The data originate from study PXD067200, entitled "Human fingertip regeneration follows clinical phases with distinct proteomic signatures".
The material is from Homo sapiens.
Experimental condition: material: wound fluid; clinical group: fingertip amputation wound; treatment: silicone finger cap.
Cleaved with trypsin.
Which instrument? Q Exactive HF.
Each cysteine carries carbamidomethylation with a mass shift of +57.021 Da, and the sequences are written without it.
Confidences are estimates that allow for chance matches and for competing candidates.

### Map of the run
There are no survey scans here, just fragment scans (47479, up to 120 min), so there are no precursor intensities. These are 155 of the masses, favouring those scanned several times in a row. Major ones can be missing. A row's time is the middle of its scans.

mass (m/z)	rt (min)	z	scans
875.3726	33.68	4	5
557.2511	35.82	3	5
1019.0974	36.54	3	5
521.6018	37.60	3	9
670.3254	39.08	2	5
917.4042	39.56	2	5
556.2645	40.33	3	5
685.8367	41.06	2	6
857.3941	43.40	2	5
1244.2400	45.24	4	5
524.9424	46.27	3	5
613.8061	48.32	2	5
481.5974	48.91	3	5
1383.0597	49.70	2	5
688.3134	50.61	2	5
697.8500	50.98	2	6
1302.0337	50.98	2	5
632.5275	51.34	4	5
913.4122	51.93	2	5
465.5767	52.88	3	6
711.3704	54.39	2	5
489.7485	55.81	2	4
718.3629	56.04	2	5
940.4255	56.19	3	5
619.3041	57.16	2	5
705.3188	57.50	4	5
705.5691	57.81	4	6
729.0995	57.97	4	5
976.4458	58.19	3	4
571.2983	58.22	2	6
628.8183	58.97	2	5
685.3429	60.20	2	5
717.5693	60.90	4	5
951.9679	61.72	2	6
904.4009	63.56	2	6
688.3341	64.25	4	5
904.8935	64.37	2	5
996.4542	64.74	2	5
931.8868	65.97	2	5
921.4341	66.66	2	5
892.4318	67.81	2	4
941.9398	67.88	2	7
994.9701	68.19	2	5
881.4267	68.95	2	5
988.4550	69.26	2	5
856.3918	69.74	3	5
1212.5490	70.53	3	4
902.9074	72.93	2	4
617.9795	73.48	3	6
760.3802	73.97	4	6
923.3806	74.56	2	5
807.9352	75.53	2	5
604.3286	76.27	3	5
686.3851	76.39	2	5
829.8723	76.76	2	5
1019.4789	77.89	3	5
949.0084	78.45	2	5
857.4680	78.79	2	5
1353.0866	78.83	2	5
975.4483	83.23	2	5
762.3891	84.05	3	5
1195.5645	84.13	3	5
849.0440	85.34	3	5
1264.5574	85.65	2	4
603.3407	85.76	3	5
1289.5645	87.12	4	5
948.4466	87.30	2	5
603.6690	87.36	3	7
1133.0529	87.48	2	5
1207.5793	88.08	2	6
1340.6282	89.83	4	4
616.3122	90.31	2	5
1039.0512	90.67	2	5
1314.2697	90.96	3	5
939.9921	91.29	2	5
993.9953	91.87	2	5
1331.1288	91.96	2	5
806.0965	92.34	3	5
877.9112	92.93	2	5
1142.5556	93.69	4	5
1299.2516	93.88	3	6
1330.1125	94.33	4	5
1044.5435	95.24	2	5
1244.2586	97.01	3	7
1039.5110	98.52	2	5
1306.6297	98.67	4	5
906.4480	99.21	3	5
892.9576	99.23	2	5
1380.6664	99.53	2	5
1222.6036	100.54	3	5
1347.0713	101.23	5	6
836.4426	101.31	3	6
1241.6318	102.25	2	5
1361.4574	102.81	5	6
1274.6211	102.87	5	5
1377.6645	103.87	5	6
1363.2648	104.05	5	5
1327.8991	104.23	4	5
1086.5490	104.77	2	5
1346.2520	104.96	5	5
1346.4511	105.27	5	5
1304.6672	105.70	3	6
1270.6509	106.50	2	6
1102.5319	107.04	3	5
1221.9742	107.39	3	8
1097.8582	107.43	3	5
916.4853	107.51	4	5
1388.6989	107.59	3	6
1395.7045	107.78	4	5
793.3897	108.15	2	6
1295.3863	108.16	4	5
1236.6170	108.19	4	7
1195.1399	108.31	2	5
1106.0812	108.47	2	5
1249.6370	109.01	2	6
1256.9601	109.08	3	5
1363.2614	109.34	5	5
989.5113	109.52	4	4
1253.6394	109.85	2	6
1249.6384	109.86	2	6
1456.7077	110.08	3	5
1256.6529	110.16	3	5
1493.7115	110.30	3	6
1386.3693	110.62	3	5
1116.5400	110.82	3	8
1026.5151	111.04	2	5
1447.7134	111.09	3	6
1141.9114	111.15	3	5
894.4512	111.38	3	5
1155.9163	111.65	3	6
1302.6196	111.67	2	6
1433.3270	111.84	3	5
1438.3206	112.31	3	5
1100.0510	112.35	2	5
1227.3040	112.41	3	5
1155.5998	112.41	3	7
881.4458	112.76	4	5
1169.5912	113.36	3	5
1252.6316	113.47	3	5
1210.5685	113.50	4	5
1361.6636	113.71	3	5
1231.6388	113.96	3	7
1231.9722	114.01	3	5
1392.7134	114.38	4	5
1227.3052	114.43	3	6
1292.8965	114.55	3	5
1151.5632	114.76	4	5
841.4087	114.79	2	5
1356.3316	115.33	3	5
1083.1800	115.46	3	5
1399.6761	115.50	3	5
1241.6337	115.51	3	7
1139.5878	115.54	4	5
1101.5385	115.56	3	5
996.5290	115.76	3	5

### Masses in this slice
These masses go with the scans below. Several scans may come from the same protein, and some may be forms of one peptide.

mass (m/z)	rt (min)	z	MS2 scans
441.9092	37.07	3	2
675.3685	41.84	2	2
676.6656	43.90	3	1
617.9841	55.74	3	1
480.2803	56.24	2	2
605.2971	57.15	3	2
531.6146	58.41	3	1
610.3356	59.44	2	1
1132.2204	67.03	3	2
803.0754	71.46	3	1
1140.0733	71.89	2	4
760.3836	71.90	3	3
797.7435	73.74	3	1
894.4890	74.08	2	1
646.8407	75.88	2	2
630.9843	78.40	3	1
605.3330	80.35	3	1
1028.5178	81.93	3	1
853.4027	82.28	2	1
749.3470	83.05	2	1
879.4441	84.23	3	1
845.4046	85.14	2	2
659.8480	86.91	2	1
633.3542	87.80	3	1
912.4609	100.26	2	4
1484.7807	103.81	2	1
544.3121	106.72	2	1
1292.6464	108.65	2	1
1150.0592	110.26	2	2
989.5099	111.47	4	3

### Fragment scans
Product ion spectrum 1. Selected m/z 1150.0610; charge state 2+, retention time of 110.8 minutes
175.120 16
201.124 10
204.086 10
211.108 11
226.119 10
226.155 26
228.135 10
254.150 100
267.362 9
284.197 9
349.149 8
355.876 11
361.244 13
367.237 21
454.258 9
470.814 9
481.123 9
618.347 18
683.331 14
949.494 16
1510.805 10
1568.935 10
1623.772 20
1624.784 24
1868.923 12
Likeliest peptide: (+26.02)-VQLSNDFDEYIM(+15.99)AIEQTIK
Probability: 40%
Source protein: Complement C3 (C3, P01024), if the peptide is right
Peak labels: 201.124 int LS | 226.155 a2+ | 254.150 b2+ | 361.244 y3+ | 367.237 b3+ | 454.258 b4+ | 618.347 y5+ | 683.331 b6+ | 949.494 y8+

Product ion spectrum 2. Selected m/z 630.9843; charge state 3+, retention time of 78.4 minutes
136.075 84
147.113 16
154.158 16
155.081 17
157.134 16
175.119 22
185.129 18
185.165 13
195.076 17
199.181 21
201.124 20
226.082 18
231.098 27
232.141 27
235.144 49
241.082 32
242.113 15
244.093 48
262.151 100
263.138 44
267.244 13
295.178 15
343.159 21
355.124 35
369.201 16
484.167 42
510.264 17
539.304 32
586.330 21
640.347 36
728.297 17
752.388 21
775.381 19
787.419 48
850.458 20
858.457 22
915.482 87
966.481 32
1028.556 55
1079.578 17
Likeliest peptide: EENEVYVLGAFTGLHGR
Probability: 99%
Source protein: Pantetheine hydrolase VNN2 (VNN2, O95498)
Peak labels: 136.075 Imm-Y | 175.119 y1+ | 226.082 int EN-H2O | 231.098 a2+ | 232.141 y2+ | 235.144 int VY-CO | 241.082 b2-H2O+ | 244.093 int EN | 263.138 int VY | 343.159 int NEV | 355.124 b3-H2O+ | 369.201 y3+ | 484.167 b4-H2O+ | 539.304 y5+ | 640.347 y6+ | 787.419 y7+ | 858.457 y8+ | 915.482 y9+ | 1028.556 y10+

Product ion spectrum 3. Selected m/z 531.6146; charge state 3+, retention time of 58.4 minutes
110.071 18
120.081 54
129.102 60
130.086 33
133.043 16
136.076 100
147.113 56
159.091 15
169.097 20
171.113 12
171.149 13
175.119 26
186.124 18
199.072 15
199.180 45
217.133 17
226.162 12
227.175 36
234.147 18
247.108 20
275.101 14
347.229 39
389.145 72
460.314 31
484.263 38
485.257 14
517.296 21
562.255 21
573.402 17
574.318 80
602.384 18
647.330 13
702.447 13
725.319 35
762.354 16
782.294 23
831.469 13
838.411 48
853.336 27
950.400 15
Likeliest peptide: VRNNYDEEIISLK
Probability: 99%
Source protein: Desmoplakin (DSP, P15924)
Peak labels: 120.081 b2-NH3++ | 129.102 y1-H2O+ | 130.086 y1-NH3+ | 136.076 Imm-Y | 147.113 y1+ | 347.229 y3+ | 460.314 y4+ | 484.263 b4+ | 573.402 y5+ | 647.330 b5+ | 702.447 y6+ | 762.354 b6+ | 831.469 y7+

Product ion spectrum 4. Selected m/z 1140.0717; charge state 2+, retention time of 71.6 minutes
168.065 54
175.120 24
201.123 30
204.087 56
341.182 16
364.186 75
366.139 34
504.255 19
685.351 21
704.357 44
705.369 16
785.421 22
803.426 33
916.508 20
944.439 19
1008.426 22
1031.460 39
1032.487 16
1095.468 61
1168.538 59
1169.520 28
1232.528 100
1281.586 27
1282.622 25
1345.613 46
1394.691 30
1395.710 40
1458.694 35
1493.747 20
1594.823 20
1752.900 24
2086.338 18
Likeliest peptide: SLYVSATVILHSGSDM(+15.99)VQAER
Probability: 90%
Source protein: Complement C3 (C3, P01024)
Peak labels: 175.120 y1+ | 201.123 b2+ | 364.186 b3+ | 704.357 b7-H2O+ | 803.426 b8-H2O+ | 916.508 b9-H2O+ | 944.439 y9-CH4SO+ | 1095.468 y10+ | 1168.538 y11-CH4SO+ | 1232.528 y11+ | 1345.613 y12+ | 1394.691 y13-CH4SO+ | 1458.694 y13+ | 1594.823 y15-CH4SO+

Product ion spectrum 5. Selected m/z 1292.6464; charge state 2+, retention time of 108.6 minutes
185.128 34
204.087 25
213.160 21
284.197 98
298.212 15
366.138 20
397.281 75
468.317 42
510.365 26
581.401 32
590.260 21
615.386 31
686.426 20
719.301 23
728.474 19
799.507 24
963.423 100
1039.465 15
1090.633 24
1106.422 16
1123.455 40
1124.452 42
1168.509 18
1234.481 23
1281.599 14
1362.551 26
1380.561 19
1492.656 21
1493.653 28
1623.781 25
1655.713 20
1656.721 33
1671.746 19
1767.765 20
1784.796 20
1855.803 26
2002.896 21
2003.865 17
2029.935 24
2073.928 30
Likeliest peptide: VLTQIGTSIQDFIEAEDDLSSFR
Probability: 90%
Source protein: Periostin (POSTN, Q15063)
Peak labels: 213.160 b2+ | 1039.465 y9+ | 1168.509 y10+ | 1281.599 y11+ | 1671.746 y14+ | 2029.935 y18+

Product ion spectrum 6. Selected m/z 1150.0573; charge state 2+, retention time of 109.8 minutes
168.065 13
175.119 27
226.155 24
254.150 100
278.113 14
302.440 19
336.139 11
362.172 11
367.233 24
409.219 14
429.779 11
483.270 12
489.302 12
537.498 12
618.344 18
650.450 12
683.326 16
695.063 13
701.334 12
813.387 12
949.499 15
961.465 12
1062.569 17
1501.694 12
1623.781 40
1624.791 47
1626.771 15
Likeliest peptide: (+26.02)-VQLSNDFDEYIM(+15.99)AIEQTIK
Probability: 40%
Source protein: Complement C3 (C3, P01024), if the peptide is right
Peak labels: 226.155 a2+ | 254.150 b2+ | 367.233 b3+ | 489.302 y4+ | 618.344 y5+ | 949.499 y8+

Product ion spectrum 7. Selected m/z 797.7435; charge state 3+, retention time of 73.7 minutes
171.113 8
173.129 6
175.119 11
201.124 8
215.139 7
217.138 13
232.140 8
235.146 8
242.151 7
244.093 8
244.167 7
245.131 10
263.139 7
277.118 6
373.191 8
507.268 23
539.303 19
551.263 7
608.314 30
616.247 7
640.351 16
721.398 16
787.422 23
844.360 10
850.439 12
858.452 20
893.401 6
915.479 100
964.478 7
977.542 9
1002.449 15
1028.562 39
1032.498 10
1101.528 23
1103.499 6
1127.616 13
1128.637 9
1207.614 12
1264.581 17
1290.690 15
Against scan 2, the neutral mass is about 500.28 Da heavier. Recurring here: scan 2's y1+, y2+, y5+, y6+, y7+, y8+, y9+ and y10+.
Likeliest peptide: MLQKEENEVYVLGAFTGLHGR
Probability: 99%
Source protein: Pantetheine hydrolase VNN2 (VNN2, O95498)
Peak labels: 171.113 int LG | 175.119 y1+ | 217.138 a2+ | 232.140 y2+ | 235.146 int VY-CO | 242.151 int LQ | 244.093 int EN | 245.131 b2+ | 263.139 int VY | 373.191 b3+ | 539.303 y5+ | 551.263 b9++ | 640.351 y6+ | 787.422 y7+ | 858.452 y8+ | 915.479 y9+ | 1002.449 b8+ | 1028.562 y10+ | 1101.528 b9+ | 1127.616 y11+ | 1264.581 b10+ | 1290.690 y12+

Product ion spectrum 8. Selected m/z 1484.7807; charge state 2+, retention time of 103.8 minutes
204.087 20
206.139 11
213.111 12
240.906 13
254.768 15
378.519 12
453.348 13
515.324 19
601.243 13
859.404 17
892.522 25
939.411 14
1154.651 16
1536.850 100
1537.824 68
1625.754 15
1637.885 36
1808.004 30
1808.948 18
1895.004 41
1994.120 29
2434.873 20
Likeliest peptide: EVTSDSGSIVVSGLTPGVEYVYTIQVLR
Probability: 90%
Source protein: Fibronectin (FN1, P02751)
Peak labels: 515.324 y4+ | 601.243 b6-H2O+ | 892.522 y7+ | 1154.651 y9+ | 1536.850 y13+ | 1637.885 y14+ | 1808.004 y16+ | 1895.004 y17+ | 1994.120 y18+

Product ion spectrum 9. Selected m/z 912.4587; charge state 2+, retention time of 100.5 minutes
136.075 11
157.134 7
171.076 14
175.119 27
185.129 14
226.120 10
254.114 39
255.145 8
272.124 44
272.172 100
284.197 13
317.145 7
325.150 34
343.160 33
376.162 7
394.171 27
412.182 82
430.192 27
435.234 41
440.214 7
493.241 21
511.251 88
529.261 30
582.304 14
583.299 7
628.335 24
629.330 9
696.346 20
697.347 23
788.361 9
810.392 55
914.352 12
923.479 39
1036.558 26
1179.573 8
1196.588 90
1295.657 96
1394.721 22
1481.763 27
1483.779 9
Likeliest peptide: (+26.02)-SGTASVVCLLNNFYPR
Probability: 85%
Source protein: Immunoglobulin kappa light chain (P0DOX7) (or a close relative)
Peak labels: 136.075 Imm-Y | 171.076 b2+ | 175.119 y1+ | 254.114 b3-H2O+ | 255.145 y2-NH3+ | 272.124 b3+ | 272.172 y2+ | 317.145 int GTAS | 325.150 b4-H2O+ | 343.160 b4+ | 376.162 int NNF | 412.182 b5-H2O+ | 430.192 b5+ | 435.234 y3+ | 511.251 b6-H2O+ | 529.261 b6+ | 582.304 y4+ | 628.335 b7+ | 696.346 y5+ | 788.361 b8+ | 810.392 y6+ | 923.479 y7+ | 1036.558 y8+ | 1179.573 y9-NH3+ | 1196.588 y9+ | 1295.657 y10+ | 1394.721 y11+ | 1481.763 y12+

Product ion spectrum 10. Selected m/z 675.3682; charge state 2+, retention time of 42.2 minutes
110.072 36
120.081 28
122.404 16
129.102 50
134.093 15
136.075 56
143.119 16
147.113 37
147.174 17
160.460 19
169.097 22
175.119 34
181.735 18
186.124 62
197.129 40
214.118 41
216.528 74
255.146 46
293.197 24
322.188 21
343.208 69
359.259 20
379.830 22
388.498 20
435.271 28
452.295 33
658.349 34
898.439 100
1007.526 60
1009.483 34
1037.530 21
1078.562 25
Likeliest peptide: (+26.02)-LGVRPSQGGEAPR
Probability: 35%
Source protein: Fibronectin (FN1, P02751), if the peptide is right
Peak labels: 169.097 int AP | 175.119 y1+ | 197.129 b2+ | 255.146 y2-NH3+ | 343.208 y3+ | 435.271 b4-NH3+ | 452.295 b4+ | 898.439 y9+ | 1007.526 b10+ | 1078.562 b11+

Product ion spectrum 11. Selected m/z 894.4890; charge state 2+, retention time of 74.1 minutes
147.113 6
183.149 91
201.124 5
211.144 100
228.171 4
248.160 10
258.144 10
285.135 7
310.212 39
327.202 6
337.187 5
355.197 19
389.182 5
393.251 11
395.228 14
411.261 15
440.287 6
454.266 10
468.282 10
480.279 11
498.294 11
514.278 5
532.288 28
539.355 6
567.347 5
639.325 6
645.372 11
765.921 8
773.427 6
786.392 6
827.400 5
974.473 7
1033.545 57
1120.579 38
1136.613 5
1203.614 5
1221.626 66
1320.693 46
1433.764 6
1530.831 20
Likeliest peptide: SGIPIVTSPYQIHFTK
Probability: 99%
Source protein: Complement C3 (C3, P01024)
Peak labels: 147.113 y1+ | 183.149 int IP-CO | 201.124 int VT | 211.144 int IP | 248.160 y2+ | 258.144 b3+ | 285.135 int HF | 310.212 int PIV | 327.202 a4+ | 337.187 b4-H2O+ | 355.197 b4+ | 389.182 int PYQ | 395.228 y3+ | 411.261 int PIVT | 440.287 a5+ | 468.282 b5+ | 498.294 int PIVTS | 514.278 y4-H2O+ | 532.288 y4+ | 539.355 a6+ | 567.347 b6+ | 639.325 int PYQIH | 645.372 y5+ | 765.921 y13++ | 773.427 y6+ | 786.392 int PYQIHF | 1033.545 y8+ | 1120.579 y9+ | 1203.614 y10-H2O+ | 1221.626 y10+ | 1320.693 y11+ | 1530.831 y13+

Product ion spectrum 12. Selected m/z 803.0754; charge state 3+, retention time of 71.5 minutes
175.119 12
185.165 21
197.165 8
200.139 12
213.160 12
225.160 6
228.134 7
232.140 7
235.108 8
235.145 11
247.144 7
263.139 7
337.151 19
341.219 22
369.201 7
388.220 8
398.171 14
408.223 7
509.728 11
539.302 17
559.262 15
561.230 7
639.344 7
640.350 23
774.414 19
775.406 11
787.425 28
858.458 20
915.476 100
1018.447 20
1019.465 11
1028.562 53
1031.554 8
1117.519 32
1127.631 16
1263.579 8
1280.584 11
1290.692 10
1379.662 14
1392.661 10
Compared with scan 7, this peptide measures about 16.00 Da heavier. Shared peaks include that scan's y5+, y6+, y7+, y8+, y9+, y10+, y11+ and y12+. Shifted by that mass, divided by the ion's charge: scan 7's b8+ to 1018.447, b9+ to 1117.519, b9++ to 559.262, b10+ to 1280.584.
Likeliest peptide: M(+15.99)LQKEENEVYVLGAFTGLHGR
Probability: 99%
Source protein: Pantetheine hydrolase VNN2 (VNN2, O95498)
Peak labels: 175.119 y1+ | 185.165 int VL-CO | 213.160 int VL | 232.140 y2+ | 235.145 int VY-CO | 263.139 int VY | 341.219 int VLGA | 369.201 y3+ | 509.728 b8++ | 539.302 y5+ | 559.262 b9++ | 640.350 y6+ | 787.425 y7+ | 858.458 y8+ | 915.476 y9+ | 1018.447 b8+ | 1028.562 y10+ | 1117.519 b9+ | 1127.631 y11+ | 1280.584 b10+ | 1290.692 y12+ | 1379.662 b11+

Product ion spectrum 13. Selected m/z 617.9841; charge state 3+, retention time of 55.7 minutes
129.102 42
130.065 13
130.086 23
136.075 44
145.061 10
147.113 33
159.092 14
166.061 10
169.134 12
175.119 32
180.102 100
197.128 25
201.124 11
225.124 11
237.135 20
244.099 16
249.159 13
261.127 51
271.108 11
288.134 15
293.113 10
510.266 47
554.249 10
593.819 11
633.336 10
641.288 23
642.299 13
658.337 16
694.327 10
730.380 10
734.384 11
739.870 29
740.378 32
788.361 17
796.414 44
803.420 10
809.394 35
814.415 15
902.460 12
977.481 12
Likeliest peptide: LM(+15.99)IYEGSK(+42.01)RPSGVSNR
Probability: 30%
Source protein: Immunoglobulin lambda variable 2-23 (IGLV2-23, P01705), if the peptide is right
Peak labels: 136.075 Imm-Y | 175.119 y1+ | 197.128 b2-CH4SO+ | 261.127 b2+ | 593.819 y11++ | 658.337 y12++ | 739.870 y13++ | 740.378 y13++ 13C | 796.414 y14++

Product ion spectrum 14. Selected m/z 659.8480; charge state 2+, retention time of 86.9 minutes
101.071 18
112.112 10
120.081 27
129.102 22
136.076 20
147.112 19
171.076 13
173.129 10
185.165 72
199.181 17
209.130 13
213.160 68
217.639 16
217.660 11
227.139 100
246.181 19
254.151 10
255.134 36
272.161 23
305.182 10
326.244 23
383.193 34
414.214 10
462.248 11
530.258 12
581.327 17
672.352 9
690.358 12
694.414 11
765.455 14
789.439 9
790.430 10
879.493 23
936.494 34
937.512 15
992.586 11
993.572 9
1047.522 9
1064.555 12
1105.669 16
Likeliest peptide: (+26.02)-DLQFVEVTDVK
Probability: 85%
Source protein: Fibronectin (FN1, P02751)
Peak labels: 101.071 Imm-Q | 120.081 Imm-F | 129.102 y1-H2O+ | 147.112 y1+ | 227.139 a2+ | 246.181 y2+ | 255.134 b2+ | 272.161 y5-H2O++ | 383.193 b3+ | 462.248 y4+ | 530.258 b4+ | 672.352 y6-H2O+ | 690.358 y6+ | 789.439 y7+ | 936.494 y8+ | 1047.522 y9-NH3+ | 1064.555 y9+

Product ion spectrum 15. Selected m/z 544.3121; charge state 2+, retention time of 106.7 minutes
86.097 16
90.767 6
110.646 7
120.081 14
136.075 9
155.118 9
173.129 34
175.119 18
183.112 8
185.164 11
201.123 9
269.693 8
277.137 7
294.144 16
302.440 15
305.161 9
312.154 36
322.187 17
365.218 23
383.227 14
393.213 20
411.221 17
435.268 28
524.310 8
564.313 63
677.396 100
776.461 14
Likeliest peptide: (-17.03)-QVTVLELFR
Probability: 99%
Source protein: Solute carrier family 2, facilitated glucose transporter member 14 (SLC2A14, Q8TDB8) (or a close relative)
Peak labels: 86.097 Imm-L/I | 120.081 Imm-F | 173.129 int VT-CO | 175.119 y1+ | 183.112 a2+ | 201.123 int VT | 294.144 b3-H2O+ | 305.161 y2-NH3+ | 312.154 b3+ | 322.187 y2+ | 383.227 a4+ | 393.213 b4-H2O+ | 411.221 b4+ | 435.268 y3+ | 524.310 b5+ | 564.313 y4+ | 677.396 y5+ | 776.461 y6+

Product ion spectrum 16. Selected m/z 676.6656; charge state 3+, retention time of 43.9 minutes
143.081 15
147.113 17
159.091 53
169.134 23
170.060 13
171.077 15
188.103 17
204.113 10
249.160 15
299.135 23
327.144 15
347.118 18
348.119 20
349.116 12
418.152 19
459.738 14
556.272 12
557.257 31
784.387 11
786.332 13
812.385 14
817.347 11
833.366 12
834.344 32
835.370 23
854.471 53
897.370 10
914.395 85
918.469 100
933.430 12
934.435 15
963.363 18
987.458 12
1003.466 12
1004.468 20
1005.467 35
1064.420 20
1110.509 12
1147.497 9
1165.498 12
Likeliest peptide: (+26.02)-SGQSEDRQPVPGQQM(+15.99)TLK
Probability: 30%
Other possibilities: (+26.02)-SGQSEDRQPVP(+15.99)GQQMTLK [5%]
Source protein: Complement C3 (C3, P01024), if the peptide is right
Peak labels (first sequence): 143.081 a2+ | 147.113 y1+ | 171.077 b2+ | 299.135 b3+ | 459.738 y8++ | 786.332 b7+ | 854.471 y8-CH4SO+ | 897.370 b8-NH3+ | 914.395 b8+ | 918.469 y8+ | 1110.509 b10+

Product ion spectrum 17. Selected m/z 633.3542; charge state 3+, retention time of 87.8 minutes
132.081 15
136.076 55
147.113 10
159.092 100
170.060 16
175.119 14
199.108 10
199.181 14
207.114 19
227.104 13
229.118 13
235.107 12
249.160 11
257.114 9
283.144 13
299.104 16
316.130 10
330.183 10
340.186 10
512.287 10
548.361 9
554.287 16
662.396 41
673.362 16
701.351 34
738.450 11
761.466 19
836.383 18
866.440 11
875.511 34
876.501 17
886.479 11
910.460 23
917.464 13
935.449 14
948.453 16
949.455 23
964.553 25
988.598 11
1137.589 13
Likeliest peptide: (+26.02)-TELRPGETLNVNFLLR
Probability: 35%
Source protein: Complement C3 (C3, P01024), if the peptide is right
Peak labels: 175.119 y1+ | 229.118 a2+ | 257.114 b2+ | 512.287 b9++ | 548.361 y4+ | 662.396 y5+ | 761.466 y6+ | 875.511 y7+ | 910.460 b8+ | 988.598 y8+ | 1137.589 b10+

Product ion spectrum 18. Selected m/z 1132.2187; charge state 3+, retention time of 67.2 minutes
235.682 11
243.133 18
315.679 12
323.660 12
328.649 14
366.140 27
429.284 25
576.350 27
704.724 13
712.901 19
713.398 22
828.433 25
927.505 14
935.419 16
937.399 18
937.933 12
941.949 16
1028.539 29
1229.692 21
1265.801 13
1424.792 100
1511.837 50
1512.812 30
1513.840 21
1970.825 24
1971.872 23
Likeliest peptide: LESEETM(+15.99)VLEAHDAQGDVPVTVTVHDFPGKK
Probability: 90%
Source protein: Complement C3 (C3, P01024)
Peak labels: 243.133 b2+ | 429.284 y4+ | 576.350 y5+ | 712.901 y13++ | 713.398 y13++ 13C | 828.433 y7+ | 927.505 y8+ | 935.419 b8+ | 1028.539 y9+ | 1424.792 y13+

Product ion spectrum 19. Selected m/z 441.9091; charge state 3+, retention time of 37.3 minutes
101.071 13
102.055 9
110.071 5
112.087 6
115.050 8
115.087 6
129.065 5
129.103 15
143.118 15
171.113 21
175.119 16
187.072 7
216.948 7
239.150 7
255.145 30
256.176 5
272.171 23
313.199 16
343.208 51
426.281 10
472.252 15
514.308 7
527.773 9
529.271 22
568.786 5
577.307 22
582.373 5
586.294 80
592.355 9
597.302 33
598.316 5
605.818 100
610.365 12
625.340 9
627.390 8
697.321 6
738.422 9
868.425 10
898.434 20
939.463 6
Likeliest peptide: LGVRPSQGGEAPR
Probability: 99%
Source protein: Fibronectin (FN1, P02751)
Peak labels: 101.071 Imm-Q | 102.055 Imm-E | 112.087 Imm-R-NH3 | 115.050 int GG | 143.118 a2+ | 171.113 b2+ | 175.119 y1+ | 187.072 int GE | 255.145 y2-NH3+ | 256.176 int VR | 272.171 y2+ | 313.199 int GVR | 343.208 y3+ | 426.281 b4+ | 472.252 y4+ | 527.773 y10++ | 529.271 y5+ | 577.307 y11++ | 582.373 a6+ | 586.294 y6+ | 592.355 b6-H2O+ | 597.302 y12-NH3++ | 605.818 y12++ | 610.365 b6+ | 697.321 y7-NH3+ | 738.422 b7+ | 898.434 y9+

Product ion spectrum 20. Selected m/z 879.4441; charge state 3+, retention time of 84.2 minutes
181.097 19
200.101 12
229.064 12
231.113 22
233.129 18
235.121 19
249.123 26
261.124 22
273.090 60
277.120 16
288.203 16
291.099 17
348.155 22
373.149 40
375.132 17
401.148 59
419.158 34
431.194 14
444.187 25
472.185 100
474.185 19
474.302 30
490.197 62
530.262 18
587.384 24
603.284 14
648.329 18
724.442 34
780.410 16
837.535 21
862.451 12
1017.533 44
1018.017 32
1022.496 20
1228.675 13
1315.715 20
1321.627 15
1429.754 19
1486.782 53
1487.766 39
Likeliest peptide: (+42.01)-TM(+15.99)QALPYSTVGNSNNYLHLSVLR
Probability: 90%
Source protein: Complement C3 (C3, P01024)
Peak labels: 200.101 int QA | 233.129 int PY-CO | 261.124 int PY | 273.090 b2-H2O+ | 288.203 y2+ | 291.099 b2+ | 348.155 int PYS | 373.149 int GNSN | 401.148 b3-H2O+ | 419.158 b3+ | 472.185 b4-H2O+ | 474.302 y4+ | 490.197 b4+ | 587.384 y5+ | 603.284 b5+ | 724.442 y6+ | 837.535 y7+ | 1017.533 y18++ | 1228.675 y10+ | 1315.715 y11+ | 1321.627 b12+ | 1429.754 y12+ | 1486.782 y13+

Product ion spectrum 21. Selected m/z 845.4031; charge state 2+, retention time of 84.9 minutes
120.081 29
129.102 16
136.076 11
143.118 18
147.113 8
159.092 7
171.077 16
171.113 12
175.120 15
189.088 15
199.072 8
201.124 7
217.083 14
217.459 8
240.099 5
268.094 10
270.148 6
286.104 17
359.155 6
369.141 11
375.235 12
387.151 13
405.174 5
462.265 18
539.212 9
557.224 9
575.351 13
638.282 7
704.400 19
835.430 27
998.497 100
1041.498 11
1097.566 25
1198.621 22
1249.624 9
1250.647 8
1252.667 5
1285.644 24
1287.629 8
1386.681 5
Likeliest peptide: DTSTSTVYMELSSLR
Probability: 99%
Source protein: Immunoglobulin heavy variable 1-46 (IGHV1-46, P01743)
Peak labels: 136.076 Imm-Y | 175.120 y1+ | 189.088 a2+ | 199.072 b2-H2O+ | 201.124 int TV | 217.083 b2+ | 286.104 b3-H2O+ | 375.235 y3+ | 387.151 b4-H2O+ | 462.265 y4+ | 575.351 y5+ | 704.400 y6+ | 835.430 y7+ | 998.497 y8+ | 1097.566 y9+ | 1198.621 y10+ | 1285.644 y11+ | 1386.681 y12+

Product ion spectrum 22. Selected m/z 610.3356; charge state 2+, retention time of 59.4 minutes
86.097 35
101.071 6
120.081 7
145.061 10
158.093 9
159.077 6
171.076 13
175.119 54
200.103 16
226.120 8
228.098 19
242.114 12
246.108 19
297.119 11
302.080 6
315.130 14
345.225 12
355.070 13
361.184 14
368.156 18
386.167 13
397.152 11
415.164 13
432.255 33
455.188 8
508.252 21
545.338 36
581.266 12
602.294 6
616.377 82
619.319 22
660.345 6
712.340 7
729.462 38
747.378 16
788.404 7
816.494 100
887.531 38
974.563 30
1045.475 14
Likeliest peptide: SGTSASLAISGLR
Probability: 99%
Source protein: Immunoglobulin lambda variable 1-47 (IGLV1-47, P01700)
Peak labels: 86.097 Imm-L/I | 145.061 b2+ | 158.093 y1-NH3+ | 159.077 int GT | 175.119 y1+ | 228.098 b3-H2O+ | 246.108 b3+ | 315.130 b4-H2O+ | 345.225 y3+ | 386.167 b5-H2O+ | 432.255 y4+ | 545.338 y5+ | 616.377 y6+ | 729.462 y7+ | 816.494 y8+ | 887.531 y9+ | 974.563 y10+

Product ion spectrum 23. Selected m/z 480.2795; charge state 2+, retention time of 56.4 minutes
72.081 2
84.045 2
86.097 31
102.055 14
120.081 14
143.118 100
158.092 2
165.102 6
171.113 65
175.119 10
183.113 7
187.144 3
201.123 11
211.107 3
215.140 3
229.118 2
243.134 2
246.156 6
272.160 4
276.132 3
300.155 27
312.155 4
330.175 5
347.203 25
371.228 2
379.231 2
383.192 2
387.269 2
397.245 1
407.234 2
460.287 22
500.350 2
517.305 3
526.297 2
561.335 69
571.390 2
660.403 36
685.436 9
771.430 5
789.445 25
Likeliest peptide: GLEVTITAR
Probability: 99%
Source protein: Complement C3 (C3, P01024)
Peak labels: 72.081 Imm-V | 84.045 Imm-E-H2O | 86.097 Imm-L/I | 102.055 Imm-E | 143.118 a2+ | 158.092 y1-NH3+ | 171.113 b2+ | 175.119 y1+ | 183.113 int VT-H2O | 187.144 int TI-CO | 201.123 int VT | 211.107 int EV-H2O | 215.140 int TI | 229.118 int EV | 243.134 int LE | 246.156 y2+ | 272.160 a3+ | 300.155 b3+ | 330.175 y3-NH3+ | 347.203 y3+ | 460.287 y4+ | 561.335 y5+ | 660.403 y6+ | 771.430 y7-H2O+ | 789.445 y7+

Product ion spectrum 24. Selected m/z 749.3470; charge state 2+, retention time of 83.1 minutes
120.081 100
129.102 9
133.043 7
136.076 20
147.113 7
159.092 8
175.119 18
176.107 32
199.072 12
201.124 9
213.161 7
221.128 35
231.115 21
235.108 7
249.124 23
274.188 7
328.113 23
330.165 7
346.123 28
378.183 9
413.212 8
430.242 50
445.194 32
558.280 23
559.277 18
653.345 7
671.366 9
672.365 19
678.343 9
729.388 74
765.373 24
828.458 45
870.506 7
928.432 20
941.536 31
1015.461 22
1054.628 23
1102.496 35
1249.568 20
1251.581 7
Likeliest peptide: FTFSSYAM(+15.99)SWVR
Probability: 90%
Other possibilities: FTFSSYAMSW(+15.99)VR [10%]
Source protein: Immunoglobulin heavy variable 3-23 (IGHV3-23, P01764)
Peak labels (first sequence): 120.081 Imm-F | 136.076 Imm-Y | 159.092 Imm-W | 175.119 y1+ | 221.128 a2+ | 231.115 b2-H2O+ | 235.108 int FS | 249.124 b2+ | 274.188 y2+ | 378.183 b3-H2O+ | 765.373 y6+ | 928.432 y7+ | 1015.461 y8+ | 1102.496 y9+ | 1249.568 y10+

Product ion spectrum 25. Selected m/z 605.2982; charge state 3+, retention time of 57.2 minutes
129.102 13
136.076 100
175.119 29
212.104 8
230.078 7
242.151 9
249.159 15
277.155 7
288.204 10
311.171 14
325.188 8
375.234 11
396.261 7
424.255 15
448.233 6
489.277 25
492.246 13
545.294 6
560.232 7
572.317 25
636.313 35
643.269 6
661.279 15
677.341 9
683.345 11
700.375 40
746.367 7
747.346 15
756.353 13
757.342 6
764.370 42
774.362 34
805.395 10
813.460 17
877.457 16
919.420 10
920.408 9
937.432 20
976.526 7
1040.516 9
Likeliest peptide: DNSKN(+0.98)TLYLQM(+15.99)NSLR
Probability: 85%
Other possibilities: DN(+0.98)SKNTLYLQM(+15.99)NSLR [10%]
Source protein: Immunoglobulin heavy variable 3-23 (IGHV3-23, P01764) (or a close relative)
Peak labels (first sequence): 136.076 Imm-Y | 175.119 y1+ | 230.078 b2+ | 242.151 int LQ | 249.159 int LY-CO | 277.155 int LY | 288.204 y2+ | 375.234 y3+ | 489.277 y4+ | 560.232 b5+ | 572.317 y5-CH4SO+ | 636.313 y5+ | 643.269 b6-H2O+ | 661.279 b6+ | 700.375 y6-CH4SO+ | 746.367 y6-H2O+ | 747.346 y6-NH3+ | 756.353 b7-H2O+ | 757.342 b7-NH3+ | 764.370 y6+ | 774.362 b7+ | 813.460 y7-CH4SO+ | 877.457 y7+ | 919.420 b8-H2O+ | 920.408 b8-NH3+ | 937.432 b8+ | 976.526 y8-CH4SO+ | 1040.516 y8+

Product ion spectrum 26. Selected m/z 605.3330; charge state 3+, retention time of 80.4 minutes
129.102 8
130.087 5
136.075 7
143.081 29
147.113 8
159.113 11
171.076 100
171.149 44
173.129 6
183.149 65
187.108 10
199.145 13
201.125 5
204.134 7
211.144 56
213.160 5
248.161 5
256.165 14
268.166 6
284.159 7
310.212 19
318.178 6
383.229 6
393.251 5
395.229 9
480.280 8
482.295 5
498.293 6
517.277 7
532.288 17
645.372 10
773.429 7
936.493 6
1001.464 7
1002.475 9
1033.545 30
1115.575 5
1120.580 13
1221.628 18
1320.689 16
Against scan 11, this peptide measures about 26.01 Da heavier. The peaks in common include that scan's y3+, y4+, y5+, y6+, y8+, y9+, y10+ and y11+. Shifted by that mass: that scan's b3+ to 284.159.
Likeliest peptide: (+26.02)-SGIPIVTSPYQIHFTK
Probability: 85%
Source protein: Complement C3 (C3, P01024)
Peak labels: 129.102 y1-H2O+ | 130.087 y1-NH3+ | 136.075 Imm-Y | 143.081 a2+ | 147.113 y1+ | 171.076 b2+ | 173.129 int VT-CO | 183.149 int IP-CO | 201.125 int VT | 211.144 int IP | 213.160 int IV | 248.161 y2+ | 256.165 a3+ | 268.166 int GIP | 284.159 b3+ | 310.212 int PIV | 395.229 y3+ | 498.293 int PIVTS | 517.277 y8++ | 532.288 y4+ | 645.372 y5+ | 773.429 y6+ | 936.493 y7+ | 1033.545 y8+ | 1120.580 y9+ | 1221.628 y10+ | 1320.689 y11+

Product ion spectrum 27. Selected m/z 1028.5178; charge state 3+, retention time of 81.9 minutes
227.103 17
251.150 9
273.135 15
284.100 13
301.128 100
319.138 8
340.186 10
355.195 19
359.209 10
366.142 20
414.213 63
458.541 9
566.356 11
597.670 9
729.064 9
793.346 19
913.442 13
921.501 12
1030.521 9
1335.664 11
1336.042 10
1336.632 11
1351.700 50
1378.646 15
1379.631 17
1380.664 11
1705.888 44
Likeliest peptide: YHLYSEPQFNVPEKPELVTFNTAFGR
Probability: 60%
Source protein: Pantetheine hydrolase VNN2 (VNN2, O95498), if the peptide is right
Peak labels: 227.103 int EP | 251.150 int HL | 273.135 a2+ | 301.128 b2+ | 340.186 int PEL | 355.195 int PEK | 414.213 b3+ | 793.346 b6+ | 913.442 y8+ | 1335.664 y23++ | 1351.700 y12+ | 1378.646 b11+ | 1705.888 y15+

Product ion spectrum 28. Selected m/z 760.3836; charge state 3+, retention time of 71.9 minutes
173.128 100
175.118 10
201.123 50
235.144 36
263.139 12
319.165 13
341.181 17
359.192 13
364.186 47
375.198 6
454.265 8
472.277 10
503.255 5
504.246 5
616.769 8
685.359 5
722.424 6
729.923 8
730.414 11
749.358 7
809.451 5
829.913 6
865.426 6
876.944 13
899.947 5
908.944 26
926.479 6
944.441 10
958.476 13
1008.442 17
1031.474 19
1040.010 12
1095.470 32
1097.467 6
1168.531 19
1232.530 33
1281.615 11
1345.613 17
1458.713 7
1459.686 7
The same neutral mass as scan 4, in a different charge state and at about the same time. The peaks in common include that scan's b2+, b3+, y1+, y10+, y11+ and y12+.
Likeliest peptide: SLYVSATVILHSGSDM(+15.99)VQAER
Probability: 99%
Source protein: Complement C3 (C3, P01024)
Peak labels: 173.128 a2+ | 175.118 y1+ | 201.123 b2+ | 235.144 int YV-CO | 263.139 int YV | 359.192 int VSAT | 364.186 b3+ | 375.198 y3+ | 503.255 y4+ | 616.769 y11++ | 685.359 y6-CH4SO+ | 749.358 y6+ | 829.913 y15++ | 865.426 y16++ | 876.944 y17-CH4SO++ | 899.947 y17-H2O++ | 908.944 y17++ | 926.479 y18-CH4SO++ | 944.441 y9-CH4SO+ | 958.476 y18++ | 1008.442 y9+ | 1031.474 y10-CH4SO+ | 1040.010 y19++ | 1095.470 y10+ | 1168.531 y11-CH4SO+ | 1232.530 y11+ | 1281.615 y12-CH4SO+ | 1345.613 y12+

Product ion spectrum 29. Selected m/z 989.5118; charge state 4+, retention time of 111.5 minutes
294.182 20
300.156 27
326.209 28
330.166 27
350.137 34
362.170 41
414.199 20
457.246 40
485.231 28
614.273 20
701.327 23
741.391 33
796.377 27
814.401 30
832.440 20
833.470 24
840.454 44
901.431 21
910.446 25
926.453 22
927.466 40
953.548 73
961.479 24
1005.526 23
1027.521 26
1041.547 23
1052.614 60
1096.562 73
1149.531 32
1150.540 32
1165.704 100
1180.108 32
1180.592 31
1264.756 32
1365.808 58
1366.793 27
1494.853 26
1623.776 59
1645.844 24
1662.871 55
Likeliest peptide: unidentified

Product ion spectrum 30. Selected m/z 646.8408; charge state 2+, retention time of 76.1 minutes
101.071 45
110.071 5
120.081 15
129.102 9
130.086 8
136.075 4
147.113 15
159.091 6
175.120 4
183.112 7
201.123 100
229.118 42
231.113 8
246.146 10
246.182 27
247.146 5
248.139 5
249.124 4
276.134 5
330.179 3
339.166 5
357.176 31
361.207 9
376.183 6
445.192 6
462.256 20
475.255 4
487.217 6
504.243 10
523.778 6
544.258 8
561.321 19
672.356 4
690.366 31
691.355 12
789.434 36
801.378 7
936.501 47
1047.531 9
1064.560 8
Compared with scan 14, the neutral mass is about 26.01 Da lighter. The peaks in common include that scan's y1+, y2+, y4+, y6+, y7+, y8+ and y9+. Moved by the same mass: that scan's b2+ to 229.118, b3+ to 357.176, b4+ to 504.243.
Likeliest peptide: DLQFVEVTDVK
Probability: 99%
Source protein: Fibronectin (FN1, P02751)
Peak labels: 101.071 Imm-Q | 120.081 Imm-F | 129.102 y1-H2O+ | 130.086 y1-NH3+ | 147.113 y1+ | 201.123 a2+ | 229.118 b2+ | 246.182 y2+ | 247.146 int FV | 248.139 int QF-CO | 276.134 int QF | 339.166 b3-H2O+ | 357.176 b3+ | 361.207 y3+ | 376.183 int FVE | 445.192 int EVTD | 462.256 y4+ | 475.255 int FVEV | 487.217 b4-NH3+ | 504.243 b4+ | 523.778 y9-H2O++ | 561.321 y5+ | 672.356 y6-H2O+ | 690.366 y6+ | 789.434 y7+ | 936.501 y8+ | 1047.531 y9-NH3+ | 1064.560 y9+

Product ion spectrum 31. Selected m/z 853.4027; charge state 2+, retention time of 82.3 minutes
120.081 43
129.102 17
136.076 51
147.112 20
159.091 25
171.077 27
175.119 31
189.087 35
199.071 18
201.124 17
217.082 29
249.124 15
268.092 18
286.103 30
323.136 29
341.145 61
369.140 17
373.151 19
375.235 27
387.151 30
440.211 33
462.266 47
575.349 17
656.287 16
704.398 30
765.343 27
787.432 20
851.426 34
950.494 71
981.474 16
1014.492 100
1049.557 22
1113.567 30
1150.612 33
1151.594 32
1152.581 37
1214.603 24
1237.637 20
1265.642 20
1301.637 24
Compared with scan 21, the neutral mass is about 16.00 Da heavier. Shared peaks include scan 21's b2+, y1+, y3+, y4+, y5+ and y6+. Moved by the same mass: scan 21's y7+ to 851.426, y8+ to 1014.492, y9+ to 1113.567, y10+ to 1214.603, y11+ to 1301.637.
Likeliest peptide: DTSTSTVYM(+15.99)ELSSLR
Probability: 99%
Source protein: Immunoglobulin heavy variable 1-46 (IGHV1-46, P01743)
Peak labels: 136.076 Imm-Y | 175.119 y1+ | 189.087 a2+ | 199.071 b2-H2O+ | 201.124 int TV | 217.082 b2+ | 286.103 b3-H2O+ | 375.235 y3+ | 387.151 b4-H2O+ | 462.266 y4+ | 575.349 y5+ | 704.398 y6+ | 787.432 y7-CH4SO+ | 851.426 y7+ | 950.494 y8-CH4SO+ | 1014.492 y8+ | 1049.557 y9-CH4SO+ | 1113.567 y9+ | 1150.612 y10-CH4SO+ | 1214.603 y10+ | 1237.637 y11-CH4SO+ | 1301.637 y11+

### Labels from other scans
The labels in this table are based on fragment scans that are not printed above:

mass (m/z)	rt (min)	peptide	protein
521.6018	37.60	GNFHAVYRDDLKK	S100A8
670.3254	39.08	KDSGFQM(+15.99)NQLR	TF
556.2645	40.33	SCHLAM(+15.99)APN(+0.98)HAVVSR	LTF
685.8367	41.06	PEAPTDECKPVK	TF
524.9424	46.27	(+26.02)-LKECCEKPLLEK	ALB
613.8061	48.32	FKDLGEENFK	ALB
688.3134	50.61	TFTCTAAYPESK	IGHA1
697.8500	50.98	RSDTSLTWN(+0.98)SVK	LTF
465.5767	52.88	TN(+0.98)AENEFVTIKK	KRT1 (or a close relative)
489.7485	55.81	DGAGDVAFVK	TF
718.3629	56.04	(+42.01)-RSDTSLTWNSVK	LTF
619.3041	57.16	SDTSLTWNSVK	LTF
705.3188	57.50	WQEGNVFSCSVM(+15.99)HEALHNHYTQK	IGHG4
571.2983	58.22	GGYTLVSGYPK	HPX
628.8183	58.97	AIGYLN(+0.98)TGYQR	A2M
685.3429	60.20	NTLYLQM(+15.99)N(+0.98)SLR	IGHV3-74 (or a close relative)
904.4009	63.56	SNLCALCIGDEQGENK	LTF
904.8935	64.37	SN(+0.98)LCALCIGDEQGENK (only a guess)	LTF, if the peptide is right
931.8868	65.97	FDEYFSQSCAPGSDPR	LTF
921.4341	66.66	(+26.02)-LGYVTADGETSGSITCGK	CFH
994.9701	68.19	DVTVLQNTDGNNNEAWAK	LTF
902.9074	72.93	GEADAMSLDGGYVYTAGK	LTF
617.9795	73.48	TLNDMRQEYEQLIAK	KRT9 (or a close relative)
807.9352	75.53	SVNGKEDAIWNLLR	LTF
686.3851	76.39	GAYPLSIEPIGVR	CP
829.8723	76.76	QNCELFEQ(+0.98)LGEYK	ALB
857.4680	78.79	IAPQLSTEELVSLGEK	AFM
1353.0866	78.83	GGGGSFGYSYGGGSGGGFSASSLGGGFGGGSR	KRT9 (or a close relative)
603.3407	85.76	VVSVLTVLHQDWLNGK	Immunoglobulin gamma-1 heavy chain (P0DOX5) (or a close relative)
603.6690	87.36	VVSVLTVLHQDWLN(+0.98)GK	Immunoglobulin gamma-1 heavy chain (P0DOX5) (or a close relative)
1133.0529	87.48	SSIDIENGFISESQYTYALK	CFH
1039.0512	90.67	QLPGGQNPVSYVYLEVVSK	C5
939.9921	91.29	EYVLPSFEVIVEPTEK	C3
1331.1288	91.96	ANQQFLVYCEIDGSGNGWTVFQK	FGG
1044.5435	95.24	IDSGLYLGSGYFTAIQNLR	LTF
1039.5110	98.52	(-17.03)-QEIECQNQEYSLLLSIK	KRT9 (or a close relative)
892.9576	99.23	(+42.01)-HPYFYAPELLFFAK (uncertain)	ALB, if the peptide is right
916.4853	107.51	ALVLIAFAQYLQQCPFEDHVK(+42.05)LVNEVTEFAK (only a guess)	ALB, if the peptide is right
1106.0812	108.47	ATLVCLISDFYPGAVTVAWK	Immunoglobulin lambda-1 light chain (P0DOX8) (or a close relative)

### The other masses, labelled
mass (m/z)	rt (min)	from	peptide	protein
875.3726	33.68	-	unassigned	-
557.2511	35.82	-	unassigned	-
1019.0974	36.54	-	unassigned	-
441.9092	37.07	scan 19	LGVRPSQGGEAPR	FN1
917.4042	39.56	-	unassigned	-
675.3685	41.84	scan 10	(+26.02)-LGVRPSQGGEAPR (only a guess)	FN1, if the peptide is right
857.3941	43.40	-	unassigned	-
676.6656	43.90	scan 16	(+26.02)-SGQSEDRQPVPGQQM(+15.99)TLK (only a guess)	C3, if the peptide is right
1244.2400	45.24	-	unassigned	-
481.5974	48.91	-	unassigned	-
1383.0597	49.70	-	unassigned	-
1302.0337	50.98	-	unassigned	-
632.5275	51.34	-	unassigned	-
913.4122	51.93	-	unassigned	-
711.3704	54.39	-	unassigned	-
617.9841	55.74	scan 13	LM(+15.99)IYEGSK(+42.01)RPSGVSNR (only a guess)	IGLV2-23, if the peptide is right
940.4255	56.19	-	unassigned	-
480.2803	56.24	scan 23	GLEVTITAR	C3
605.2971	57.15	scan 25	DNSKN(+0.98)TLYLQM(+15.99)NSLR (site uncertain)	IGHV3-23 (or a close relative)
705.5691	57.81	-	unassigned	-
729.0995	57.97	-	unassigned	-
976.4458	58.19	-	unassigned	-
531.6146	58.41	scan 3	VRNNYDEEIISLK	DSP
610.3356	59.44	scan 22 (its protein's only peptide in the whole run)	SGTSASLAISGLR	IGLV1-47 (rests on one peptide)
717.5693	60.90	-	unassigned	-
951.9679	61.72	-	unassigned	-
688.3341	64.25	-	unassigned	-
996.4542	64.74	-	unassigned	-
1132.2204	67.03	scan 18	LESEETM(+15.99)VLEAHDAQGDVPVTVTVHDFPGKK	C3
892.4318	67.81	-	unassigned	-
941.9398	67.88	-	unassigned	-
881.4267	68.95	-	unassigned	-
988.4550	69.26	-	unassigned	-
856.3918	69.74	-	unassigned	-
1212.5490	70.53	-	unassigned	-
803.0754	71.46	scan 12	M(+15.99)LQKEENEVYVLGAFTGLHGR	VNN2
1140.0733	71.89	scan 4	SLYVSATVILHSGSDM(+15.99)VQAER	C3
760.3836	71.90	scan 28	SLYVSATVILHSGSDM(+15.99)VQAER	C3
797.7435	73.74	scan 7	MLQKEENEVYVLGAFTGLHGR	VNN2
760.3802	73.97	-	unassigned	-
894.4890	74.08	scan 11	SGIPIVTSPYQIHFTK	C3
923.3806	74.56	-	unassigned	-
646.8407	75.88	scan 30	DLQFVEVTDVK	FN1
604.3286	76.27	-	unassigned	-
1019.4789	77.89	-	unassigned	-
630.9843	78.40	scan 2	EENEVYVLGAFTGLHGR	VNN2
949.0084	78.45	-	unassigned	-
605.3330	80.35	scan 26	(+26.02)-SGIPIVTSPYQIHFTK	C3
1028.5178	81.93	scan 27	YHLYSEPQFNVPEKPELVTFNTAFGR (uncertain)	VNN2, if the peptide is right
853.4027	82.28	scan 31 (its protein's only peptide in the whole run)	DTSTSTVYM(+15.99)ELSSLR	IGHV1-46 (rests on one peptide)
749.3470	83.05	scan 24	FTFSSYAM(+15.99)SWVR (site uncertain)	IGHV3-23
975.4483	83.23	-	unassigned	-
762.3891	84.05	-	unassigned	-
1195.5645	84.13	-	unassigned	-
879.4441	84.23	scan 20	(+42.01)-TM(+15.99)QALPYSTVGNSNNYLHLSVLR	C3
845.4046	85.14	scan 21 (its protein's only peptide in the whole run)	DTSTSTVYMELSSLR	IGHV1-46 (rests on one peptide)
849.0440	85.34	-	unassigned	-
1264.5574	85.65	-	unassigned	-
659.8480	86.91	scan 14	(+26.02)-DLQFVEVTDVK	FN1
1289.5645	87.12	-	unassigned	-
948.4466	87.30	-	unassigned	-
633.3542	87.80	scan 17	(+26.02)-TELRPGETLNVNFLLR (only a guess)	C3, if the peptide is right
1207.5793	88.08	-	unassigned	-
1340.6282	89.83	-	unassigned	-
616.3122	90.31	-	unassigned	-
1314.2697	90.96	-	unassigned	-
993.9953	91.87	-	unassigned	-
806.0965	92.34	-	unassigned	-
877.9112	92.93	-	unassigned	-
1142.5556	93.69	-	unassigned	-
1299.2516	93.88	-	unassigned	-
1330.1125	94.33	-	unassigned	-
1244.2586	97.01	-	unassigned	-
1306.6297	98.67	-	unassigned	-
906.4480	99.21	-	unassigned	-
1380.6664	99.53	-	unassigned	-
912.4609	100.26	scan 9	(+26.02)-SGTASVVCLLNNFYPR	Immunoglobulin kappa light chain (P0DOX7) (or a close relative)
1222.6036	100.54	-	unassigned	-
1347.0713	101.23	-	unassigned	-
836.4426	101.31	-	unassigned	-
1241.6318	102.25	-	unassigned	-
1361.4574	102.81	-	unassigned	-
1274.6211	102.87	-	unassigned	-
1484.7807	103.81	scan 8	EVTSDSGSIVVSGLTPGVEYVYTIQVLR	FN1
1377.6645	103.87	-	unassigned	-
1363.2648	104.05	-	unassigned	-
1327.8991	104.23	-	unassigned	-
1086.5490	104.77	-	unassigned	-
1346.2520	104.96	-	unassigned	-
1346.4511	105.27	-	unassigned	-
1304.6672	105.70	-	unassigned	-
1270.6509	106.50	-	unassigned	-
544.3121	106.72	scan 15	(-17.03)-QVTVLELFR	SLC2A14 (or a close relative)
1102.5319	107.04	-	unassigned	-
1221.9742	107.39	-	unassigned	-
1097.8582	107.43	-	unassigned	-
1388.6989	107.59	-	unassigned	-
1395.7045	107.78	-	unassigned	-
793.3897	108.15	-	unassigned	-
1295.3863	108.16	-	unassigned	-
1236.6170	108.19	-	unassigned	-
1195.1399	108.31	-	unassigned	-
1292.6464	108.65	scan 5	VLTQIGTSIQDFIEAEDDLSSFR	POSTN
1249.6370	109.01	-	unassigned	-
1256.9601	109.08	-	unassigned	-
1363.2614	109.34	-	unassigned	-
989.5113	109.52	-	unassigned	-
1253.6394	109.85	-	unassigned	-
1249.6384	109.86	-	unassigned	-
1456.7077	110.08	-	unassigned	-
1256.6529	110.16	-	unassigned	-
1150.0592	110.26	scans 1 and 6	(+26.02)-VQLSNDFDEYIM(+15.99)AIEQTIK (only a guess)	C3, if the peptide is right
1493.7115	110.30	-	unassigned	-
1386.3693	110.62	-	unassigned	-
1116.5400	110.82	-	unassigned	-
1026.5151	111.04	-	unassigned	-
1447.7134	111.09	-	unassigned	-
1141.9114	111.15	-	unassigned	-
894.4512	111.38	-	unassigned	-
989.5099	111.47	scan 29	unassigned	-
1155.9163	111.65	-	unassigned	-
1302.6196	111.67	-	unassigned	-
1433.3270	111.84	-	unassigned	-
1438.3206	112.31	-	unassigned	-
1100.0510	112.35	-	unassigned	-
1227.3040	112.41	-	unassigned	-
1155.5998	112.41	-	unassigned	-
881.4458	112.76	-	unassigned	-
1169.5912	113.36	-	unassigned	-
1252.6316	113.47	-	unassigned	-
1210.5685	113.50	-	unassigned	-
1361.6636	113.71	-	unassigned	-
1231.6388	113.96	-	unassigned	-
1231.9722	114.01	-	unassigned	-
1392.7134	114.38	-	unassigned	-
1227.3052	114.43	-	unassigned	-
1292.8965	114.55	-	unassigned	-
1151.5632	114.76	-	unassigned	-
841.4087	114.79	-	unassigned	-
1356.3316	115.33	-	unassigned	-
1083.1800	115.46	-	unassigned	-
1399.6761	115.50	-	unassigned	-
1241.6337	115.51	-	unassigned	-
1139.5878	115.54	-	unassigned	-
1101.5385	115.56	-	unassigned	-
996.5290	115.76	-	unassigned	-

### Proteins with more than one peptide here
- Scans 2, 7 and 12: 2 peptides of Pantetheine hydrolase VNN2 (VNN2, O95498). These scans cover residues 373-393 of its 520 residues. Scan 27 may belong here too.
- Scans 4, 11, 18, 20, 23, 26 and 28: 5 peptides of Complement C3 (C3, P01024). These scans cover residues 36-66, 250-258, 323-359 and 440-462 of its 1663 residues. Scans 1, 6, 16 and 17 may belong here too.
- Scans 8, 14, 19 and 30: 3 peptides of Fibronectin (FN1, P02751). These scans cover residues 912-922 and 1117-1157 of its 2477 residues. Scan 10 may belong here too.
- Scans 24 and 25: 2 peptides of Immunoglobulin heavy variable 3-23 (IGHV3-23, P01764). These scans cover residues 46-57 and 92-106 of its 117 residues. 1 of the peptides could also come from a close relative.